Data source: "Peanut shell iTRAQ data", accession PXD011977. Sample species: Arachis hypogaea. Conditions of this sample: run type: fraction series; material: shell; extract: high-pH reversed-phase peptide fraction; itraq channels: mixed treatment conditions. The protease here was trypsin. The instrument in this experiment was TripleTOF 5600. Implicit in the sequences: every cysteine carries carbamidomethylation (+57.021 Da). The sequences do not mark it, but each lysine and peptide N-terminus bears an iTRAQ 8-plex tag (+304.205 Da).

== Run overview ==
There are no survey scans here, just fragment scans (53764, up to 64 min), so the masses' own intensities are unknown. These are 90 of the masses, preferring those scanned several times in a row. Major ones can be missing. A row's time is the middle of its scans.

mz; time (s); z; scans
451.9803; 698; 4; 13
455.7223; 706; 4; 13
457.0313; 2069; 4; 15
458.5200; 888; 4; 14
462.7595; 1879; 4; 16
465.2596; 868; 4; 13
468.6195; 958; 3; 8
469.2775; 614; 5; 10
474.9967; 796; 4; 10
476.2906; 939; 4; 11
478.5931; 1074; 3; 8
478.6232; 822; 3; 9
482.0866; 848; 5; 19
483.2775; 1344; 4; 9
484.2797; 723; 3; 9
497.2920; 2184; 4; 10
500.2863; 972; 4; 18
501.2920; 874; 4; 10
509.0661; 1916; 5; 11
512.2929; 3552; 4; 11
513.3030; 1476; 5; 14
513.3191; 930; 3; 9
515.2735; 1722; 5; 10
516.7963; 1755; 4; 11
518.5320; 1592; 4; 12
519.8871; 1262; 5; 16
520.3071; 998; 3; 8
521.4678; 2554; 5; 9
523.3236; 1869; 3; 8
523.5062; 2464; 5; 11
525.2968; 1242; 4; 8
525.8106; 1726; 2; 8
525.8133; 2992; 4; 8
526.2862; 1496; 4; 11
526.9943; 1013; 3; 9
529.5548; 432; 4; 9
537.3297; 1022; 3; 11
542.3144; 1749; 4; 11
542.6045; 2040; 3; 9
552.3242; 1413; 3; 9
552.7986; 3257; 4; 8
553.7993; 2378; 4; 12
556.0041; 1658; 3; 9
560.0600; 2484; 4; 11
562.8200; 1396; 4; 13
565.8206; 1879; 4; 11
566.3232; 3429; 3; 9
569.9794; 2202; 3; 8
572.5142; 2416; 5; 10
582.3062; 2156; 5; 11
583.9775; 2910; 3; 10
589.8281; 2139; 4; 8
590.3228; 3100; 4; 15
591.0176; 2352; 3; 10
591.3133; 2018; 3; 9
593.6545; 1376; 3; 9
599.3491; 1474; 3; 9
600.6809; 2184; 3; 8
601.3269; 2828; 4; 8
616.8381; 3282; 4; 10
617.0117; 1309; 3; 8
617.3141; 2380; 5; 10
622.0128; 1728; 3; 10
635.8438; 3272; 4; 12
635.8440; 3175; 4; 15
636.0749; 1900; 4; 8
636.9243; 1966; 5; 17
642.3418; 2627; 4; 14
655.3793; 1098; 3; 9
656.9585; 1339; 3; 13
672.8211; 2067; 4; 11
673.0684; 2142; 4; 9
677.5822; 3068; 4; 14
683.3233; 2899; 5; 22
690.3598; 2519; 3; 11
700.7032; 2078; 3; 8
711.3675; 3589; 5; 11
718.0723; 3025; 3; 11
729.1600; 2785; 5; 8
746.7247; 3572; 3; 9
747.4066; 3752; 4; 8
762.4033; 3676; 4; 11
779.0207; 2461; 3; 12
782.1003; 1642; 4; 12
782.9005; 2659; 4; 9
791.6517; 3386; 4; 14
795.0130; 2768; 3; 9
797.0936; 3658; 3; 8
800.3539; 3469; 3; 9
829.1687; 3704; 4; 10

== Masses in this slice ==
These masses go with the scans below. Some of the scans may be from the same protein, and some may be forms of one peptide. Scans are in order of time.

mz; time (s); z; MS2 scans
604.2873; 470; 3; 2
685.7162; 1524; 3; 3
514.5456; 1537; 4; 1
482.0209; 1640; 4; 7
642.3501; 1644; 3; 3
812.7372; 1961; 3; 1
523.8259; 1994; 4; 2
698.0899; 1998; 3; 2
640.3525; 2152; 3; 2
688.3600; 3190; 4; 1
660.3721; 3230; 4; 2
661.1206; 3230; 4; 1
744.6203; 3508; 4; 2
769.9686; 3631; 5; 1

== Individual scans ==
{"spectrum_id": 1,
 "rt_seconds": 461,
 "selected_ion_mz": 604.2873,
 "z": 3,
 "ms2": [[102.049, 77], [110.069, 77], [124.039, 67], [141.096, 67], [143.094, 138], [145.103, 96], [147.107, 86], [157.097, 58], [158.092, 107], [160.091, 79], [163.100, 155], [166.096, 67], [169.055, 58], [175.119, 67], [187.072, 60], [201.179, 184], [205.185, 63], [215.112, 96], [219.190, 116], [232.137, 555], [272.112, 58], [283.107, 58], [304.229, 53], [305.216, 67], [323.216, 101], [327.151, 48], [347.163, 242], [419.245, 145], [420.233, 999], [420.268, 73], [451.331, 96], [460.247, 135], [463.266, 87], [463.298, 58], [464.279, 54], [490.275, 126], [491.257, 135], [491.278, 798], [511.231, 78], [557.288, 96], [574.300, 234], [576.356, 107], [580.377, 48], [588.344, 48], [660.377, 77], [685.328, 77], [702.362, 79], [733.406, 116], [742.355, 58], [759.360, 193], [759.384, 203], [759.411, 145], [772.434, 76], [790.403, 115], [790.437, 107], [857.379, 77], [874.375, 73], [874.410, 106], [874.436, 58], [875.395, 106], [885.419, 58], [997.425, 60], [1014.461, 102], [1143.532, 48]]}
Peptide call: DAIEGM(ox)N(deam)GQNLDGR (98%)
Source protein: RRM domain-containing protein (Ahy_A07g035558, A0A445CE24)
Identified fragments: 175.119 -> y1, 232.137 -> y2, 347.163 -> y3, 460.247 -> y4, 574.300 -> y5, 702.362 -> y6, 759.384 -> y7, 874.410 -> y8, 511.231 -> y9 2+, 420.233 -> b1, 491.278 -> b2, 733.406 -> b4, 790.437 -> b5, 158.092 -> y1-NH3, 215.112 -> y2-NH3, 685.328 -> y6-NH3, 742.355 -> y7-NH3, 857.379 -> y8-NH3, 1014.461 -> y10-CH4SO, 576.356 -> a3, 187.072 -> internal EG, 305.216 -> tag ion

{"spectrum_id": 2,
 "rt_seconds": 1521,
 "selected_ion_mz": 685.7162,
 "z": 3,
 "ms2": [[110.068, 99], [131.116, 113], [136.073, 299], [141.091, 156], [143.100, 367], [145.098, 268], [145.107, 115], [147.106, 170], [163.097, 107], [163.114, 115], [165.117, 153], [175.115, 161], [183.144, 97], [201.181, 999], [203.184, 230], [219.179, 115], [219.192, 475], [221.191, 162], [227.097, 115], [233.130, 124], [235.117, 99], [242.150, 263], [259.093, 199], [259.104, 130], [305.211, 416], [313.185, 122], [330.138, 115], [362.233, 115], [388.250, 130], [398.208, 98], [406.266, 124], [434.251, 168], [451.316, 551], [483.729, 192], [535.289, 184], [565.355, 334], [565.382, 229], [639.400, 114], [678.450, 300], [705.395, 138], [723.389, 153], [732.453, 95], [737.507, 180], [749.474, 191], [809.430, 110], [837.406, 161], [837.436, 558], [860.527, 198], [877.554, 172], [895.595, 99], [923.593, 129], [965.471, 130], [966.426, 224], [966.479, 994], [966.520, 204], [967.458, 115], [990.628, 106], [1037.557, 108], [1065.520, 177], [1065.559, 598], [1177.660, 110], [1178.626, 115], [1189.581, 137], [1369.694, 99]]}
Peptide call: TESTNEVLQAINK (99%)
Source protein: AMP-dependent synthetase/ligase domain-containing protein (Ahy_A09g045562, A0A445BMM9)
Identified fragments: 451.316 -> y1, 565.355 -> y2, 678.450 -> y3, 749.474 -> y4, 877.554 -> y5, 990.628 -> y6, 406.266 -> b1, 723.389 -> b4, 837.436 -> b5, 966.479 -> b6, 1065.520 -> b7, 1178.626 -> b8, 732.453 -> y4-NH3, 860.527 -> y5-NH3, 809.430 -> a5

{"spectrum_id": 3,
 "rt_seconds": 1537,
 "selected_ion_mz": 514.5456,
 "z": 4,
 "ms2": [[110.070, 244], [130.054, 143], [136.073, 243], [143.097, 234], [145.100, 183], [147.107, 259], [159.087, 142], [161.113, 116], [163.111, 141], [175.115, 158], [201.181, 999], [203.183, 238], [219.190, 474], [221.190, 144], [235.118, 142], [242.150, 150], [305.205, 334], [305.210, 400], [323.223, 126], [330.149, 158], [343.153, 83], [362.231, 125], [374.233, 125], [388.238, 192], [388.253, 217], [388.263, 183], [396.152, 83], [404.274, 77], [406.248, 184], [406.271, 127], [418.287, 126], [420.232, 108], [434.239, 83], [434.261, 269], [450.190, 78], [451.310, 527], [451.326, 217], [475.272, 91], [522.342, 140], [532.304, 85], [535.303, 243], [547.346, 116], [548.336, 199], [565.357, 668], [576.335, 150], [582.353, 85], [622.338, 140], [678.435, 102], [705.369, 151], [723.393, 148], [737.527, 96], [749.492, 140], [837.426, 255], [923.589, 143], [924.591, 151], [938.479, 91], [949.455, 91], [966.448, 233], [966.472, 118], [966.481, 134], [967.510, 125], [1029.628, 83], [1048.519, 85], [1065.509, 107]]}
The same neutral mass as scan 2, in a different charge state and at about the same time. The peaks in common include that scan's b4, b5, b6, y1, y2, y3 and y4.
Peptide call: TESTNEVLQAINK (99%)
Source protein: AMP-dependent synthetase/ligase domain-containing protein (Ahy_A09g045562, A0A445BMM9)
Identified fragments: 451.326 -> y1, 565.357 -> y2, 678.435 -> y3, 749.492 -> y4, 535.303 -> b2, 622.338 -> b3, 723.393 -> b4, 837.426 -> b5, 966.472 -> b6, 548.336 -> y2-NH3, 705.369 -> b4-H2O, 949.455 -> b6-NH3, 1048.519 -> b7-NH3, 938.479 -> a6

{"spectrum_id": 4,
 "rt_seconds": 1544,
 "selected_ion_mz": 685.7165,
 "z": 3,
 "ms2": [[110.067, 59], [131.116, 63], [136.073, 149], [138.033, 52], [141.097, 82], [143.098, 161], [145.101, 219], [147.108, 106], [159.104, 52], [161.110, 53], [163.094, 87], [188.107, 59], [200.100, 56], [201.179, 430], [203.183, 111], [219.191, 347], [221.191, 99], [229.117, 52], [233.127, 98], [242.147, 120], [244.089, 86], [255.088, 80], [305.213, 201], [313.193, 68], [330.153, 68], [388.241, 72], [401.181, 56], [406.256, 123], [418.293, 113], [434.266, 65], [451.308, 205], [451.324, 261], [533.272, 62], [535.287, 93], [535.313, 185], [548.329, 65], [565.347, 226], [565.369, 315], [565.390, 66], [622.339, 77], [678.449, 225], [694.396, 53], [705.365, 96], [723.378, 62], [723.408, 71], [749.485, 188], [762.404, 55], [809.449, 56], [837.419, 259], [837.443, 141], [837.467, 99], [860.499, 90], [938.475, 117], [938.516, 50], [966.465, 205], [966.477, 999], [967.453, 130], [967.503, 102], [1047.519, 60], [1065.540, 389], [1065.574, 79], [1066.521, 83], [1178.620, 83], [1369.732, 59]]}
The same precursor as scan 2 and at about the same time. Recurring here: scan 2's b5, b6, b7, b8, y1, y2, y3 and y4.
Peptide call: TESTNEVLQAINK (99%)
Source protein: AMP-dependent synthetase/ligase domain-containing protein (Ahy_A09g045562, A0A445BMM9)
Identified fragments: 451.324 -> y1, 565.369 -> y2, 678.449 -> y3, 749.485 -> y4, 406.256 -> b1, 535.313 -> b2, 622.339 -> b3, 723.378 -> b4, 837.419 -> b5, 966.465 -> b6, 1065.540 -> b7, 1178.620 -> b8, 548.329 -> y2-NH3, 860.499 -> y5-NH3, 705.365 -> b4-H2O, 1047.519 -> b7-H2O, 938.475 -> a6, 305.213 -> tag ion

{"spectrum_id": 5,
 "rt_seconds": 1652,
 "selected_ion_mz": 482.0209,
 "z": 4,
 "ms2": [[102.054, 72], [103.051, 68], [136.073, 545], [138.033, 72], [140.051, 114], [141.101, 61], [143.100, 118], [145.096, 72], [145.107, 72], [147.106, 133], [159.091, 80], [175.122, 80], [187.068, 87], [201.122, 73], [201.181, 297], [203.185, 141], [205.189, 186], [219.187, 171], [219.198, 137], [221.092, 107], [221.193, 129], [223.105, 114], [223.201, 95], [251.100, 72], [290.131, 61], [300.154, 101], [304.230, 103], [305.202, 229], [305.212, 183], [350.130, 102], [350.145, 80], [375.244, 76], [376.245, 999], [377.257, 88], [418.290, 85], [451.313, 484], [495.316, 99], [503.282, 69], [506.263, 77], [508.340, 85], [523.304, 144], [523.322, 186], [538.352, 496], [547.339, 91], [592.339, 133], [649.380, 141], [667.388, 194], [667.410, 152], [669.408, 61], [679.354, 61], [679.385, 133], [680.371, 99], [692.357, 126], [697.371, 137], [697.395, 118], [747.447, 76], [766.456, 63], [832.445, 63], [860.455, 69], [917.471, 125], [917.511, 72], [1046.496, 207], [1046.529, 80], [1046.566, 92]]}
Peptide call: AFSSYGEIVESK (99%)
Source protein: RRM domain-containing protein (Ahy_A07g035558, A0A445CE24)
Identified fragments: 451.313 -> y1, 538.352 -> y2, 667.388 -> y3, 766.456 -> y4, 376.245 -> b1, 523.322 -> b2, 697.371 -> b4, 860.455 -> b5, 917.471 -> b6, 1046.496 -> b7, 649.380 -> y3-H2O, 592.339 -> b3-H2O, 679.385 -> b4-H2O, 495.316 -> a2, 832.445 -> a5, 187.068 -> internal GE, 221.092 -> internal YG, 223.105 -> internal SY-CO, 251.100 -> internal SY, 300.154 -> internal GEI, 350.130 -> internal YGE, 102.054 -> imm E, 136.073 -> imm Y, 305.212 -> tag ion

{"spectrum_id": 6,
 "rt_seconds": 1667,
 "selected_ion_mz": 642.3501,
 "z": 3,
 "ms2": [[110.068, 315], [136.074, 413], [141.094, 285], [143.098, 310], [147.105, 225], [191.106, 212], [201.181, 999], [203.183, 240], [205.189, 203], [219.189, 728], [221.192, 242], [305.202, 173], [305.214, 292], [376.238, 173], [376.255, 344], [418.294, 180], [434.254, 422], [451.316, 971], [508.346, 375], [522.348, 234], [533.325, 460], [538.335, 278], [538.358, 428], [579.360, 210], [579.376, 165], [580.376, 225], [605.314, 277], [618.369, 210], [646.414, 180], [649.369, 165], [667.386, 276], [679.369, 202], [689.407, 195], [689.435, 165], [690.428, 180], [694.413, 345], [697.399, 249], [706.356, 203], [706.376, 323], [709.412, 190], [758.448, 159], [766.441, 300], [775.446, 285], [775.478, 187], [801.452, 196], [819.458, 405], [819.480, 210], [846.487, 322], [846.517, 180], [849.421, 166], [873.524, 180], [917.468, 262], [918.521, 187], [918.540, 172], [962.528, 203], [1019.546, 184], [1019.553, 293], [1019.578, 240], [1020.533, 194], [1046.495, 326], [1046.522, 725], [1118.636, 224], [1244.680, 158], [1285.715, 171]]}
Same neutral mass as scan 5, at another charge and at about the same time. The peaks in common include scan 5's b1, b6, y1, y2 and y3.
Peptide call: AFSSYGEIVESK (99%)
Source protein: RRM domain-containing protein (Ahy_A07g035558, A0A445CE24)
Identified fragments: 451.316 -> y1, 538.358 -> y2, 667.386 -> y3, 376.255 -> b1, 697.399 -> b4, 917.468 -> b6, 1046.522 -> b7, 649.369 -> y3-H2O, 679.369 -> b4-H2O, 136.074 -> imm Y, 305.214 -> tag ion

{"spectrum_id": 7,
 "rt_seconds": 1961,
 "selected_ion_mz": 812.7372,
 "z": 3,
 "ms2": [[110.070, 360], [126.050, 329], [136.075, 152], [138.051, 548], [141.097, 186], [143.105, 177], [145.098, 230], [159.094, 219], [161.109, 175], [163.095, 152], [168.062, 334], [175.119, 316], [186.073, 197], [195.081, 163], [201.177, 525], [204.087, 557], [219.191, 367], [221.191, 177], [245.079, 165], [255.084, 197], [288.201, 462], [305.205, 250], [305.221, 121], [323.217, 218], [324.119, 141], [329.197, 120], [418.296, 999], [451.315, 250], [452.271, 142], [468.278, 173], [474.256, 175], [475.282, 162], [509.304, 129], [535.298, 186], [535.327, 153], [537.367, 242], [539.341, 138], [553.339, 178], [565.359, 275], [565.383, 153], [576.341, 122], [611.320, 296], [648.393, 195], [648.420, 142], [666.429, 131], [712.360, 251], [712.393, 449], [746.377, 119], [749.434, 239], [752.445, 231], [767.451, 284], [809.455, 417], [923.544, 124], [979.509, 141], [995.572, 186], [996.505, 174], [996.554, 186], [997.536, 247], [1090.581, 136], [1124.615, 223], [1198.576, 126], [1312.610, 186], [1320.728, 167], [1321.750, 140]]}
Peptide call: LFTTIDENSDGNLTHGELR (99%)
Source protein: EF-hand domain-containing protein (Ahy_A07g037291, A0A445CID3)
Identified fragments: 175.119 -> y1, 288.201 -> y2, 474.256 -> y4, 611.320 -> y5, 712.360 -> y6, 996.505 -> y9, 1198.576 -> y11, 1312.610 -> y12, 418.296 -> b1, 565.359 -> b2, 767.451 -> b4, 995.572 -> b6, 1124.615 -> b7, 979.509 -> y9-NH3, 648.393 -> b3-H2O, 749.434 -> b4-H2O, 537.367 -> a2, 110.070 -> imm H

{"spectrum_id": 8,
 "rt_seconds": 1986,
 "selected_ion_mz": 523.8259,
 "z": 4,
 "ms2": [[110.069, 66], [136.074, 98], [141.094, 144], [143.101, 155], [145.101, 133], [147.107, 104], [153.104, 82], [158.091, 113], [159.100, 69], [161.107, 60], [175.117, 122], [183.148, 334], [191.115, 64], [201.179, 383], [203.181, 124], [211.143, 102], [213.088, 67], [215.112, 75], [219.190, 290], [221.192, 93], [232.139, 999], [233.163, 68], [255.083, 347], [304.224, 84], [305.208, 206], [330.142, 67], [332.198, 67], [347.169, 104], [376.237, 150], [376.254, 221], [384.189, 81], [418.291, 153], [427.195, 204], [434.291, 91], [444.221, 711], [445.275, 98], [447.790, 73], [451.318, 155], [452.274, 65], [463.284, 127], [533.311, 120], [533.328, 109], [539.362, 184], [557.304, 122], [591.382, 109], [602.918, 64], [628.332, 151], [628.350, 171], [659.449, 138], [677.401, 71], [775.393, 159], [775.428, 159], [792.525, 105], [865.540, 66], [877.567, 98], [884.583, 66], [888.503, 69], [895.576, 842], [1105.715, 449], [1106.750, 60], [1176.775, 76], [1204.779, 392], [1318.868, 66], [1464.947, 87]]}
Peptide call: ASKPIVLFAIPDGR (99%)
Source protein: glutamate--tRNA ligase (Ahy_A09g045063, A0A445BLF5)
Identified fragments: 175.117 -> y1, 232.139 -> y2, 347.169 -> y3, 444.221 -> y4, 557.304 -> y5, 628.350 -> y6, 888.503 -> y8, 376.254 -> b1, 463.284 -> b2, 895.576 -> b3, 1105.715 -> b5, 1204.779 -> b6, 659.449 -> b7 2+, 1464.947 -> b8, 158.091 -> y1-NH3, 215.112 -> y2-NH3, 330.142 -> y3-NH3, 427.195 -> y4-NH3, 445.275 -> b2-H2O, 877.567 -> b3-H2O, 183.148 -> internal PI-CO, 211.143 -> internal PI, 213.088 -> internal PD, 332.198 -> internal LFA

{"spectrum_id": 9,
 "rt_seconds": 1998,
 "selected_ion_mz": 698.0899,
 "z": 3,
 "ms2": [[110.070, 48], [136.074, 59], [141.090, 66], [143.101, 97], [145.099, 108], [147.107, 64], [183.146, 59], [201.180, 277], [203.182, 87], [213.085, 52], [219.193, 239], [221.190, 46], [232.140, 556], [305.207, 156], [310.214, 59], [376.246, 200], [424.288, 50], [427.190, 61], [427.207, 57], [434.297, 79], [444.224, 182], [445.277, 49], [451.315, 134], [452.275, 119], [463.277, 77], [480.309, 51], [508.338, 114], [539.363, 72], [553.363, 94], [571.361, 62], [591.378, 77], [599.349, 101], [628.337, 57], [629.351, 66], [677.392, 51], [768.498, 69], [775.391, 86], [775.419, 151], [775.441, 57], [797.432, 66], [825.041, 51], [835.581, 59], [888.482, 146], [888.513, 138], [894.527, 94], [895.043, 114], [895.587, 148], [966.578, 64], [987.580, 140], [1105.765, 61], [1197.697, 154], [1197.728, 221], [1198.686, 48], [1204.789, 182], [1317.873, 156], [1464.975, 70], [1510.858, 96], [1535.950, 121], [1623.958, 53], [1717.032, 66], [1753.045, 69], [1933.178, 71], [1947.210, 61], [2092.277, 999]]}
Same neutral mass as scan 8, at another charge and at about the same time. The peaks in common include that scan's b1, b2, b3, b6, y2, y4, y6 and y8.
Peptide call: ASKPIVLFAIPDGR (99%)
Source protein: glutamate--tRNA ligase (Ahy_A09g045063, A0A445BLF5)
Identified fragments: 232.140 -> y2, 444.224 -> y4, 628.337 -> y6, 775.419 -> y7, 888.482 -> y8, 987.580 -> y9, 1197.697 -> y11, 599.349 -> y11 2+, 1717.032 -> y13, 376.246 -> b1, 463.277 -> b2, 895.587 -> b3, 553.363 -> b5 2+, 1204.789 -> b6, 1317.873 -> b7, 1535.950 -> b9, 768.498 -> b9 2+, 825.041 -> b10 2+, 427.190 -> y4-NH3, 445.277 -> b2-H2O, 2092.277 -> parent, 310.214 -> internal PIV

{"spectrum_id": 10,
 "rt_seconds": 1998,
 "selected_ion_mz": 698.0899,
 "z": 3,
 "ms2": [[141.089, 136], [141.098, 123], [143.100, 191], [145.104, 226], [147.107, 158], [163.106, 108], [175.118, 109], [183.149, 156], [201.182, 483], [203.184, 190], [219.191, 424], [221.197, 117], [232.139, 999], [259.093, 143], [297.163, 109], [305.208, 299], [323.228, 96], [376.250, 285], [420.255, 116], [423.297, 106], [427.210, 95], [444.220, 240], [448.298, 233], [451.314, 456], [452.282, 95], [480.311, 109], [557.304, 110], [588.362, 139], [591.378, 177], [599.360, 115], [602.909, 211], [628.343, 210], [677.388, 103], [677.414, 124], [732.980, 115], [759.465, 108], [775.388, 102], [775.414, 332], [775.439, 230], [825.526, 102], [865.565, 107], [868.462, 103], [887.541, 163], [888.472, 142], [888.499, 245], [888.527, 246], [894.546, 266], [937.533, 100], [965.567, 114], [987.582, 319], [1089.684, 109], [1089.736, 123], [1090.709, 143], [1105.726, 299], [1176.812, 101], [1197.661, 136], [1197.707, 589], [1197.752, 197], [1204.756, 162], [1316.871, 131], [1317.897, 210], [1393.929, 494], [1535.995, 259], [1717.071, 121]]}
Same precursor as scan 9 and at about the same time. Shared peaks include scan 9's y2, y4, y6, y7, y8, y9, y11 and y11 2+.
Peptide call: ASKPIVLFAIPDGR (99%)
Source protein: glutamate--tRNA ligase (Ahy_A09g045063, A0A445BLF5)
Identified fragments: 175.118 -> y1, 232.139 -> y2, 444.220 -> y4, 557.304 -> y5, 628.343 -> y6, 775.414 -> y7, 888.499 -> y8, 987.582 -> y9, 1197.707 -> y11, 599.360 -> y11 2+, 1717.071 -> y13, 376.250 -> b1, 448.298 -> b3 2+, 1105.726 -> b5, 602.909 -> b6 2+, 1317.897 -> b7, 732.980 -> b8 2+, 1535.995 -> b9, 423.297 -> internal PIVL

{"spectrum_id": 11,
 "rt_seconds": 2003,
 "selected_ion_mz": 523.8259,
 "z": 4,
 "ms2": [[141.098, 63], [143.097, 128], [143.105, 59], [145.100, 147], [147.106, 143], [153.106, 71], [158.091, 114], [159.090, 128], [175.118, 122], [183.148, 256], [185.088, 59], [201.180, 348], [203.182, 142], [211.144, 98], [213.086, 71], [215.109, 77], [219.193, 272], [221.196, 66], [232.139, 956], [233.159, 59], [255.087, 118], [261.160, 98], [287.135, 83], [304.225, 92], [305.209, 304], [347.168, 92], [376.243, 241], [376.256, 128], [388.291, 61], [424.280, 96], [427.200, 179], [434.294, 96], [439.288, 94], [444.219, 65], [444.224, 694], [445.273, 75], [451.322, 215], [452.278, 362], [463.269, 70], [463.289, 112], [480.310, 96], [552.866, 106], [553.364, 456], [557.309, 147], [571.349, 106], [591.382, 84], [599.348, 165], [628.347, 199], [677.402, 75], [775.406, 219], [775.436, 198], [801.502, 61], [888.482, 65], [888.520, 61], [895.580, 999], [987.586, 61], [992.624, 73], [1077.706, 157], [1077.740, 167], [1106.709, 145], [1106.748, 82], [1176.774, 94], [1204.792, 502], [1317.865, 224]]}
Same precursor as scan 8 and at about the same time. Recurring here: scan 8's b3, b6, y1, y2, y3, y4, y5 and y6.
Peptide call: ASKPIVLFAIPDGR (99%)
Source protein: glutamate--tRNA ligase (Ahy_A09g045063, A0A445BLF5)
Identified fragments: 175.118 -> y1, 232.139 -> y2, 347.168 -> y3, 444.219 -> y4, 557.309 -> y5, 628.347 -> y6, 775.406 -> y7, 888.482 -> y8, 599.348 -> y11 2+, 376.243 -> b1, 463.289 -> b2, 895.580 -> b3, 992.624 -> b4, 553.364 -> b5 2+, 1204.792 -> b6, 1317.865 -> b7, 158.091 -> y1-NH3, 427.200 -> y4-NH3, 445.273 -> b2-H2O, 439.288 -> b3-H2O 2+, 183.148 -> internal PI-CO, 211.144 -> internal PI, 213.086 -> internal PD, 261.160 -> internal LF, 305.209 -> tag ion

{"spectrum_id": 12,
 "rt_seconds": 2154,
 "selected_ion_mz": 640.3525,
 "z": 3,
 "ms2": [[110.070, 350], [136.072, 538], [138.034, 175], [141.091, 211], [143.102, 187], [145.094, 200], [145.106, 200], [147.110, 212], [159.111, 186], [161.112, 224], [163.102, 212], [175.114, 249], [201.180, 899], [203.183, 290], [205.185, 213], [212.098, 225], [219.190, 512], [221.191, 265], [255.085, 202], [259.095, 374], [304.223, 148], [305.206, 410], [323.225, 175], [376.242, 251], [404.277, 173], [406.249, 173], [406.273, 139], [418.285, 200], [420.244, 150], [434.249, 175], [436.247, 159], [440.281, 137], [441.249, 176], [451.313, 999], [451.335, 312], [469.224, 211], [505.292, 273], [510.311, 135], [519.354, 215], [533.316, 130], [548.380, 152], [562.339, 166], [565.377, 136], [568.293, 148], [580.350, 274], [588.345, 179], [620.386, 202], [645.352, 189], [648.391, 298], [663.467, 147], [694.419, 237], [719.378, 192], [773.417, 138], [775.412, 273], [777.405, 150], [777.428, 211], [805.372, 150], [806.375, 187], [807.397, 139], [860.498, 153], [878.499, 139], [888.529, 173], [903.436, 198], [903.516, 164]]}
Peptide call: TLEETLDSFQK (90%)
Source protein: Uncharacterized protein (Ahy_B07g087796, A0A444YCZ7)
Identified fragments: 451.313 -> y1, 519.354 -> b2, 648.391 -> b3, 777.428 -> b4, 562.339 -> y2-NH3, 620.386 -> a3

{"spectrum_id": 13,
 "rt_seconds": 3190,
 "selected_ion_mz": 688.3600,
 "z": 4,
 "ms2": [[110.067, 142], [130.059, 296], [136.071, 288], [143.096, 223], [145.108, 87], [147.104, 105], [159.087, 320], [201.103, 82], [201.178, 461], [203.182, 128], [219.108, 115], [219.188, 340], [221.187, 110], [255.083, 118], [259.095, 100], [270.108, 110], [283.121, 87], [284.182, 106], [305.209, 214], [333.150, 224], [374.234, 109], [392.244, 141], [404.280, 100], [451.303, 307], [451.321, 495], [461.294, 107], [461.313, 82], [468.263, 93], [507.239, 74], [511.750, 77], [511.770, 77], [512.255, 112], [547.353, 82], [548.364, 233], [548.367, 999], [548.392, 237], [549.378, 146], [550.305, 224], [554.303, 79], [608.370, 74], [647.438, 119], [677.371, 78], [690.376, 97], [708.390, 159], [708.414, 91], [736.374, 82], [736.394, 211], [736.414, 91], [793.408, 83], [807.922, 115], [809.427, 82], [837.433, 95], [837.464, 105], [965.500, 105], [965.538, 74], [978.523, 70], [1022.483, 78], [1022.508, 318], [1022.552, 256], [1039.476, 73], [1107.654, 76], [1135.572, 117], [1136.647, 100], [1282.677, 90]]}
Peptide call: STGWTQGIFANFAAESMVPK (99%)
Source protein: Uncharacterized protein (Ahy_Scaffold1g106888, A0A444WSZ1)
Identified fragments: 451.321 -> y1, 548.367 -> y2, 647.438 -> y3, 1136.647 -> y8, 392.244 -> b1, 550.305 -> b3, 736.394 -> b4, 837.433 -> b5, 965.500 -> b6, 1022.508 -> b7, 1282.677 -> b9, 690.376 -> y10-H2O 2+

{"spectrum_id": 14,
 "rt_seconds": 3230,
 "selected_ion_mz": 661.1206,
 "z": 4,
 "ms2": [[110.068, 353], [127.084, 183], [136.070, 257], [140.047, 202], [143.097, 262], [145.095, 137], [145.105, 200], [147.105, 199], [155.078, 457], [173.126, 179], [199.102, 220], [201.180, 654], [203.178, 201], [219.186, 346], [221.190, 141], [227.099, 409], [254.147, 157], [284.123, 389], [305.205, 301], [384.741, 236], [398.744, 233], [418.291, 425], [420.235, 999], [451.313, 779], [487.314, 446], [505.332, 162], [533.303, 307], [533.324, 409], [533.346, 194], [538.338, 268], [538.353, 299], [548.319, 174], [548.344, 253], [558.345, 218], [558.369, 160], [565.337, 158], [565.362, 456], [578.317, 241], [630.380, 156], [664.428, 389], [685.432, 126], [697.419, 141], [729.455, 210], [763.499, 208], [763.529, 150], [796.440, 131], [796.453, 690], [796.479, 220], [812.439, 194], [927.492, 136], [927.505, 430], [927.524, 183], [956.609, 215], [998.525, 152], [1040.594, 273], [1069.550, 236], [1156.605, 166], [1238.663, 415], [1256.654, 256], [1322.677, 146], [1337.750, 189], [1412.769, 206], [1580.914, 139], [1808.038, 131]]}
Peptide call: DIPVVQPFHLELNFFSK as its M+3 isotope (70%); else DIPVVQPFHLELN(deam)FFSK as its M+2 isotope (25%)
Source protein: Uncharacterized protein (Ahy_Scaffold1g106888, A0A444WSZ1)
Identified fragments (top candidate): 451.313 -> y1, 538.353 -> y2, 685.432 -> y3, 420.235 -> b1, 533.324 -> b2, 630.380 -> b3, 729.455 -> b4, 1337.750 -> b9, 505.332 -> a2

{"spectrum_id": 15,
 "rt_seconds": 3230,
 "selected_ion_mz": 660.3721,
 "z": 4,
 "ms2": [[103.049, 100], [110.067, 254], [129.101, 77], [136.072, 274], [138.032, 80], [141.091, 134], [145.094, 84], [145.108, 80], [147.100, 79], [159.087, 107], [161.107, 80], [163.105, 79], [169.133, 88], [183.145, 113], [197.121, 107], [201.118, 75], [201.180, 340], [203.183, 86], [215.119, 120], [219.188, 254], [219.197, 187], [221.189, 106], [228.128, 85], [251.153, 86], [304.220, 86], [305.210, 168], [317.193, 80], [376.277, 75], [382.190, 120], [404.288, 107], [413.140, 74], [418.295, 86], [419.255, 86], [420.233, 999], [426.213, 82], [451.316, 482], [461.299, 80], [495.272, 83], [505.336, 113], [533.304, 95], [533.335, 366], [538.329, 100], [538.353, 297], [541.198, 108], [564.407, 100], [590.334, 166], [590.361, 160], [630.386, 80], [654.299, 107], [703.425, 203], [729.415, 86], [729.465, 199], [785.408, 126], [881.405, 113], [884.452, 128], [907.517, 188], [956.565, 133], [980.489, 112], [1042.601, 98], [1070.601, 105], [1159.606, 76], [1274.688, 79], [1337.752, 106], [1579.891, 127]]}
Peptide call: DIPVVQPFHLELNFFSK (90%)
Source protein: Uncharacterized protein (Ahy_Scaffold1g106888, A0A444WSZ1)
Identified fragments: 451.316 -> y1, 538.353 -> y2, 420.233 -> b1, 630.386 -> b3, 956.565 -> b6, 1337.752 -> b9, 1579.891 -> b11, 1042.601 -> y6-NH3, 505.336 -> a2, 382.190 -> internal PFH, 495.272 -> internal PFHL, 305.210 -> tag ion

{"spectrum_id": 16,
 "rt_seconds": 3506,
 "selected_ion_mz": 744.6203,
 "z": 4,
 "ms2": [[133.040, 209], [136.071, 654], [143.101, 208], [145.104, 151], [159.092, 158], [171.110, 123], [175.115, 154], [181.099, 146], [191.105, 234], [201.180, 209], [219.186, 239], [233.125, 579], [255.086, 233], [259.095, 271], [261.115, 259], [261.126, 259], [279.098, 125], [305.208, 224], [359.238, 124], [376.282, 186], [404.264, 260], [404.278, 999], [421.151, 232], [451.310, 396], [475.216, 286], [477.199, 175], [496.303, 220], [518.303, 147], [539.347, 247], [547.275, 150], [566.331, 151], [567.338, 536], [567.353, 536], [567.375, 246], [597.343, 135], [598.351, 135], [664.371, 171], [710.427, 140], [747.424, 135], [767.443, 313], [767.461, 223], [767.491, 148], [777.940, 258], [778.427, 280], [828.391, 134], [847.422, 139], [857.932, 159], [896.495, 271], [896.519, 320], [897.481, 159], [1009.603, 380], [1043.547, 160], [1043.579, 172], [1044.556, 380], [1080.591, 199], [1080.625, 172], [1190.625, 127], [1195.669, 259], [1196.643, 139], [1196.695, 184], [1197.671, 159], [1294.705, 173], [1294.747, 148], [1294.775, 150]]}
Peptide call: VYPTYDFACPYVDAIEGITHALR (99%)
Source protein: glutamate--tRNA ligase (Ahy_A09g045063, A0A445BLF5)
Identified fragments: 359.238 -> y3, 496.303 -> y4, 597.343 -> y5, 710.427 -> y6, 767.443 -> y7, 896.495 -> y8, 1080.625 -> y10, 1294.705 -> y12, 857.932 -> y15 2+, 404.278 -> b1, 567.338 -> b2, 1043.547 -> b6, 1190.625 -> b7, 747.424 -> b4-H2O, 376.282 -> a1, 539.347 -> a2, 421.151 -> internal CPY, 475.216 -> internal PYVD, 477.199 -> internal PTYD

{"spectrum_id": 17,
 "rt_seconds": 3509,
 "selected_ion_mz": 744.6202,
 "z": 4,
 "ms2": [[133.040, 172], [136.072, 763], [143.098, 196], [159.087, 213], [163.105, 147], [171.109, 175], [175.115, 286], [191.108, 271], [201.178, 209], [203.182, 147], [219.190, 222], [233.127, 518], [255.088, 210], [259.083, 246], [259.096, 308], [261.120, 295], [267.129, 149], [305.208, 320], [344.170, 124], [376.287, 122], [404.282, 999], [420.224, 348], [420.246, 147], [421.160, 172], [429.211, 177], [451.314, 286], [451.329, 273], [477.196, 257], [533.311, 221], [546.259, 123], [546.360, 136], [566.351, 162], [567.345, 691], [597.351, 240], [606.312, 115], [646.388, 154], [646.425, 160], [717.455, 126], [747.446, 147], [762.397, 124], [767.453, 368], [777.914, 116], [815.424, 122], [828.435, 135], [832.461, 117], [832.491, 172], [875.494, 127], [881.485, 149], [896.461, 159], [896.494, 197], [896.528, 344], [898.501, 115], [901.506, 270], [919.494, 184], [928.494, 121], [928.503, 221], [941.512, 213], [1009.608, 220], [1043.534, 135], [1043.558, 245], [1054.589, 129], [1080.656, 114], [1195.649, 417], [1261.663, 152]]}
Same precursor as scan 16 and at about the same time. The peaks in common include scan 16's b1, b2, b6, y5, y7 and y8.
Peptide call: VYPTYDFACPYVDAIEGITHALR (90%)
Source protein: glutamate--tRNA ligase (Ahy_A09g045063, A0A445BLF5)
Identified fragments: 597.351 -> y5, 767.453 -> y7, 896.494 -> y8, 1195.649 -> y11, 777.914 -> y14 2+, 404.282 -> b1, 567.345 -> b2, 928.503 -> b5, 1043.534 -> b6, 1261.663 -> b8, 646.388 -> b3-H2O, 747.446 -> b4-H2O, 376.287 -> a1, 477.196 -> internal PTYD, 546.259 -> internal PYVDA

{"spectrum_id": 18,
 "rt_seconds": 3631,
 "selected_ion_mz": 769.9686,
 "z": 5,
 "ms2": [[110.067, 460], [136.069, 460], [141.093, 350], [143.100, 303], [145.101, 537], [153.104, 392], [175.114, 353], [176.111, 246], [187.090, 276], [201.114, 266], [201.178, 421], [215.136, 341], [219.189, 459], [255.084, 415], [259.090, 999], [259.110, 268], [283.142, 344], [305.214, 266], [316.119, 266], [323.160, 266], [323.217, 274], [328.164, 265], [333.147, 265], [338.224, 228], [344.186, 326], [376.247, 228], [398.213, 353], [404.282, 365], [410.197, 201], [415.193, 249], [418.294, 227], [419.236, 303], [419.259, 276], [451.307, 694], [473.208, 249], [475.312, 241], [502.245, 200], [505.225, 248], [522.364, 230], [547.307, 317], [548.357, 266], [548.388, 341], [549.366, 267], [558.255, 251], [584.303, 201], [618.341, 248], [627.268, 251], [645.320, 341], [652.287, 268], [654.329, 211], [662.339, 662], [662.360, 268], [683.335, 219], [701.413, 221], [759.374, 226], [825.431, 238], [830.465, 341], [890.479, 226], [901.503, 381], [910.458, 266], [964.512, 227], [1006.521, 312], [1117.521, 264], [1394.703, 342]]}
Peptide call: none found

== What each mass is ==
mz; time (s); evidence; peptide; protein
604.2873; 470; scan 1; DAIEGM(ox)N(deam)GQNLDGR; RRM domain-containing protein (A0A445CE24)
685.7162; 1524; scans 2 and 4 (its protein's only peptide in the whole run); TESTNEVLQAINK; AMP-dependent synthetase/ligase domain-containing protein (A0A445BMM9) (rests on one peptide)
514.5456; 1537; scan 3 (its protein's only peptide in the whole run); TESTNEVLQAINK; AMP-dependent synthetase/ligase domain-containing protein (A0A445BMM9) (rests on one peptide)
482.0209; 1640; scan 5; AFSSYGEIVESK; RRM domain-containing protein (A0A445CE24)
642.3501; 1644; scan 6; AFSSYGEIVESK; RRM domain-containing protein (A0A445CE24)
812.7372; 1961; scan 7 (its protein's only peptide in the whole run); LFTTIDENSDGNLTHGELR; EF-hand domain-containing protein (A0A445CID3) (rests on one peptide)
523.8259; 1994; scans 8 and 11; ASKPIVLFAIPDGR; glutamate--tRNA ligase (A0A445BLF5)
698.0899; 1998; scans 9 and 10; ASKPIVLFAIPDGR; glutamate--tRNA ligase (A0A445BLF5)
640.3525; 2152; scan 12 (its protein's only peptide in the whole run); TLEETLDSFQK; Uncharacterized protein (A0A444YCZ7) (rests on one peptide)
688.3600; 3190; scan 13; STGWTQGIFANFAAESMVPK; Uncharacterized protein (A0A444WSZ1)
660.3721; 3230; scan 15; DIPVVQPFHLELNFFSK; Uncharacterized protein (A0A444WSZ1)
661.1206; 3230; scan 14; DIPVVQPFHLELNFFSK as its M+3 isotope (uncertain); Uncharacterized protein (A0A444WSZ1)
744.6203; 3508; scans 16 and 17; VYPTYDFACPYVDAIEGITHALR; glutamate--tRNA ligase (A0A445BLF5)
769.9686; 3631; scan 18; unassigned; -

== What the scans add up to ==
- Scans 1, 5 and 6: 2 peptides of RRM domain-containing protein (Ahy_A07g035558, A0A445CE24). These scans cover residues 27-38 and 64-77 of its 184 residues.
- Scans 8, 9, 10, 11, 16 and 17: 2 peptides of glutamate--tRNA ligase (Ahy_A09g045063, A0A445BLF5). These scans cover residues 980-1002 and 1294-1307 of its 1311 residues.
- Scans 13, 14 and 15: 2 peptides of Uncharacterized protein (Ahy_Scaffold1g106888, A0A444WSZ1). These scans cover residues 447-463 and 986-1005 of its 1618 residues.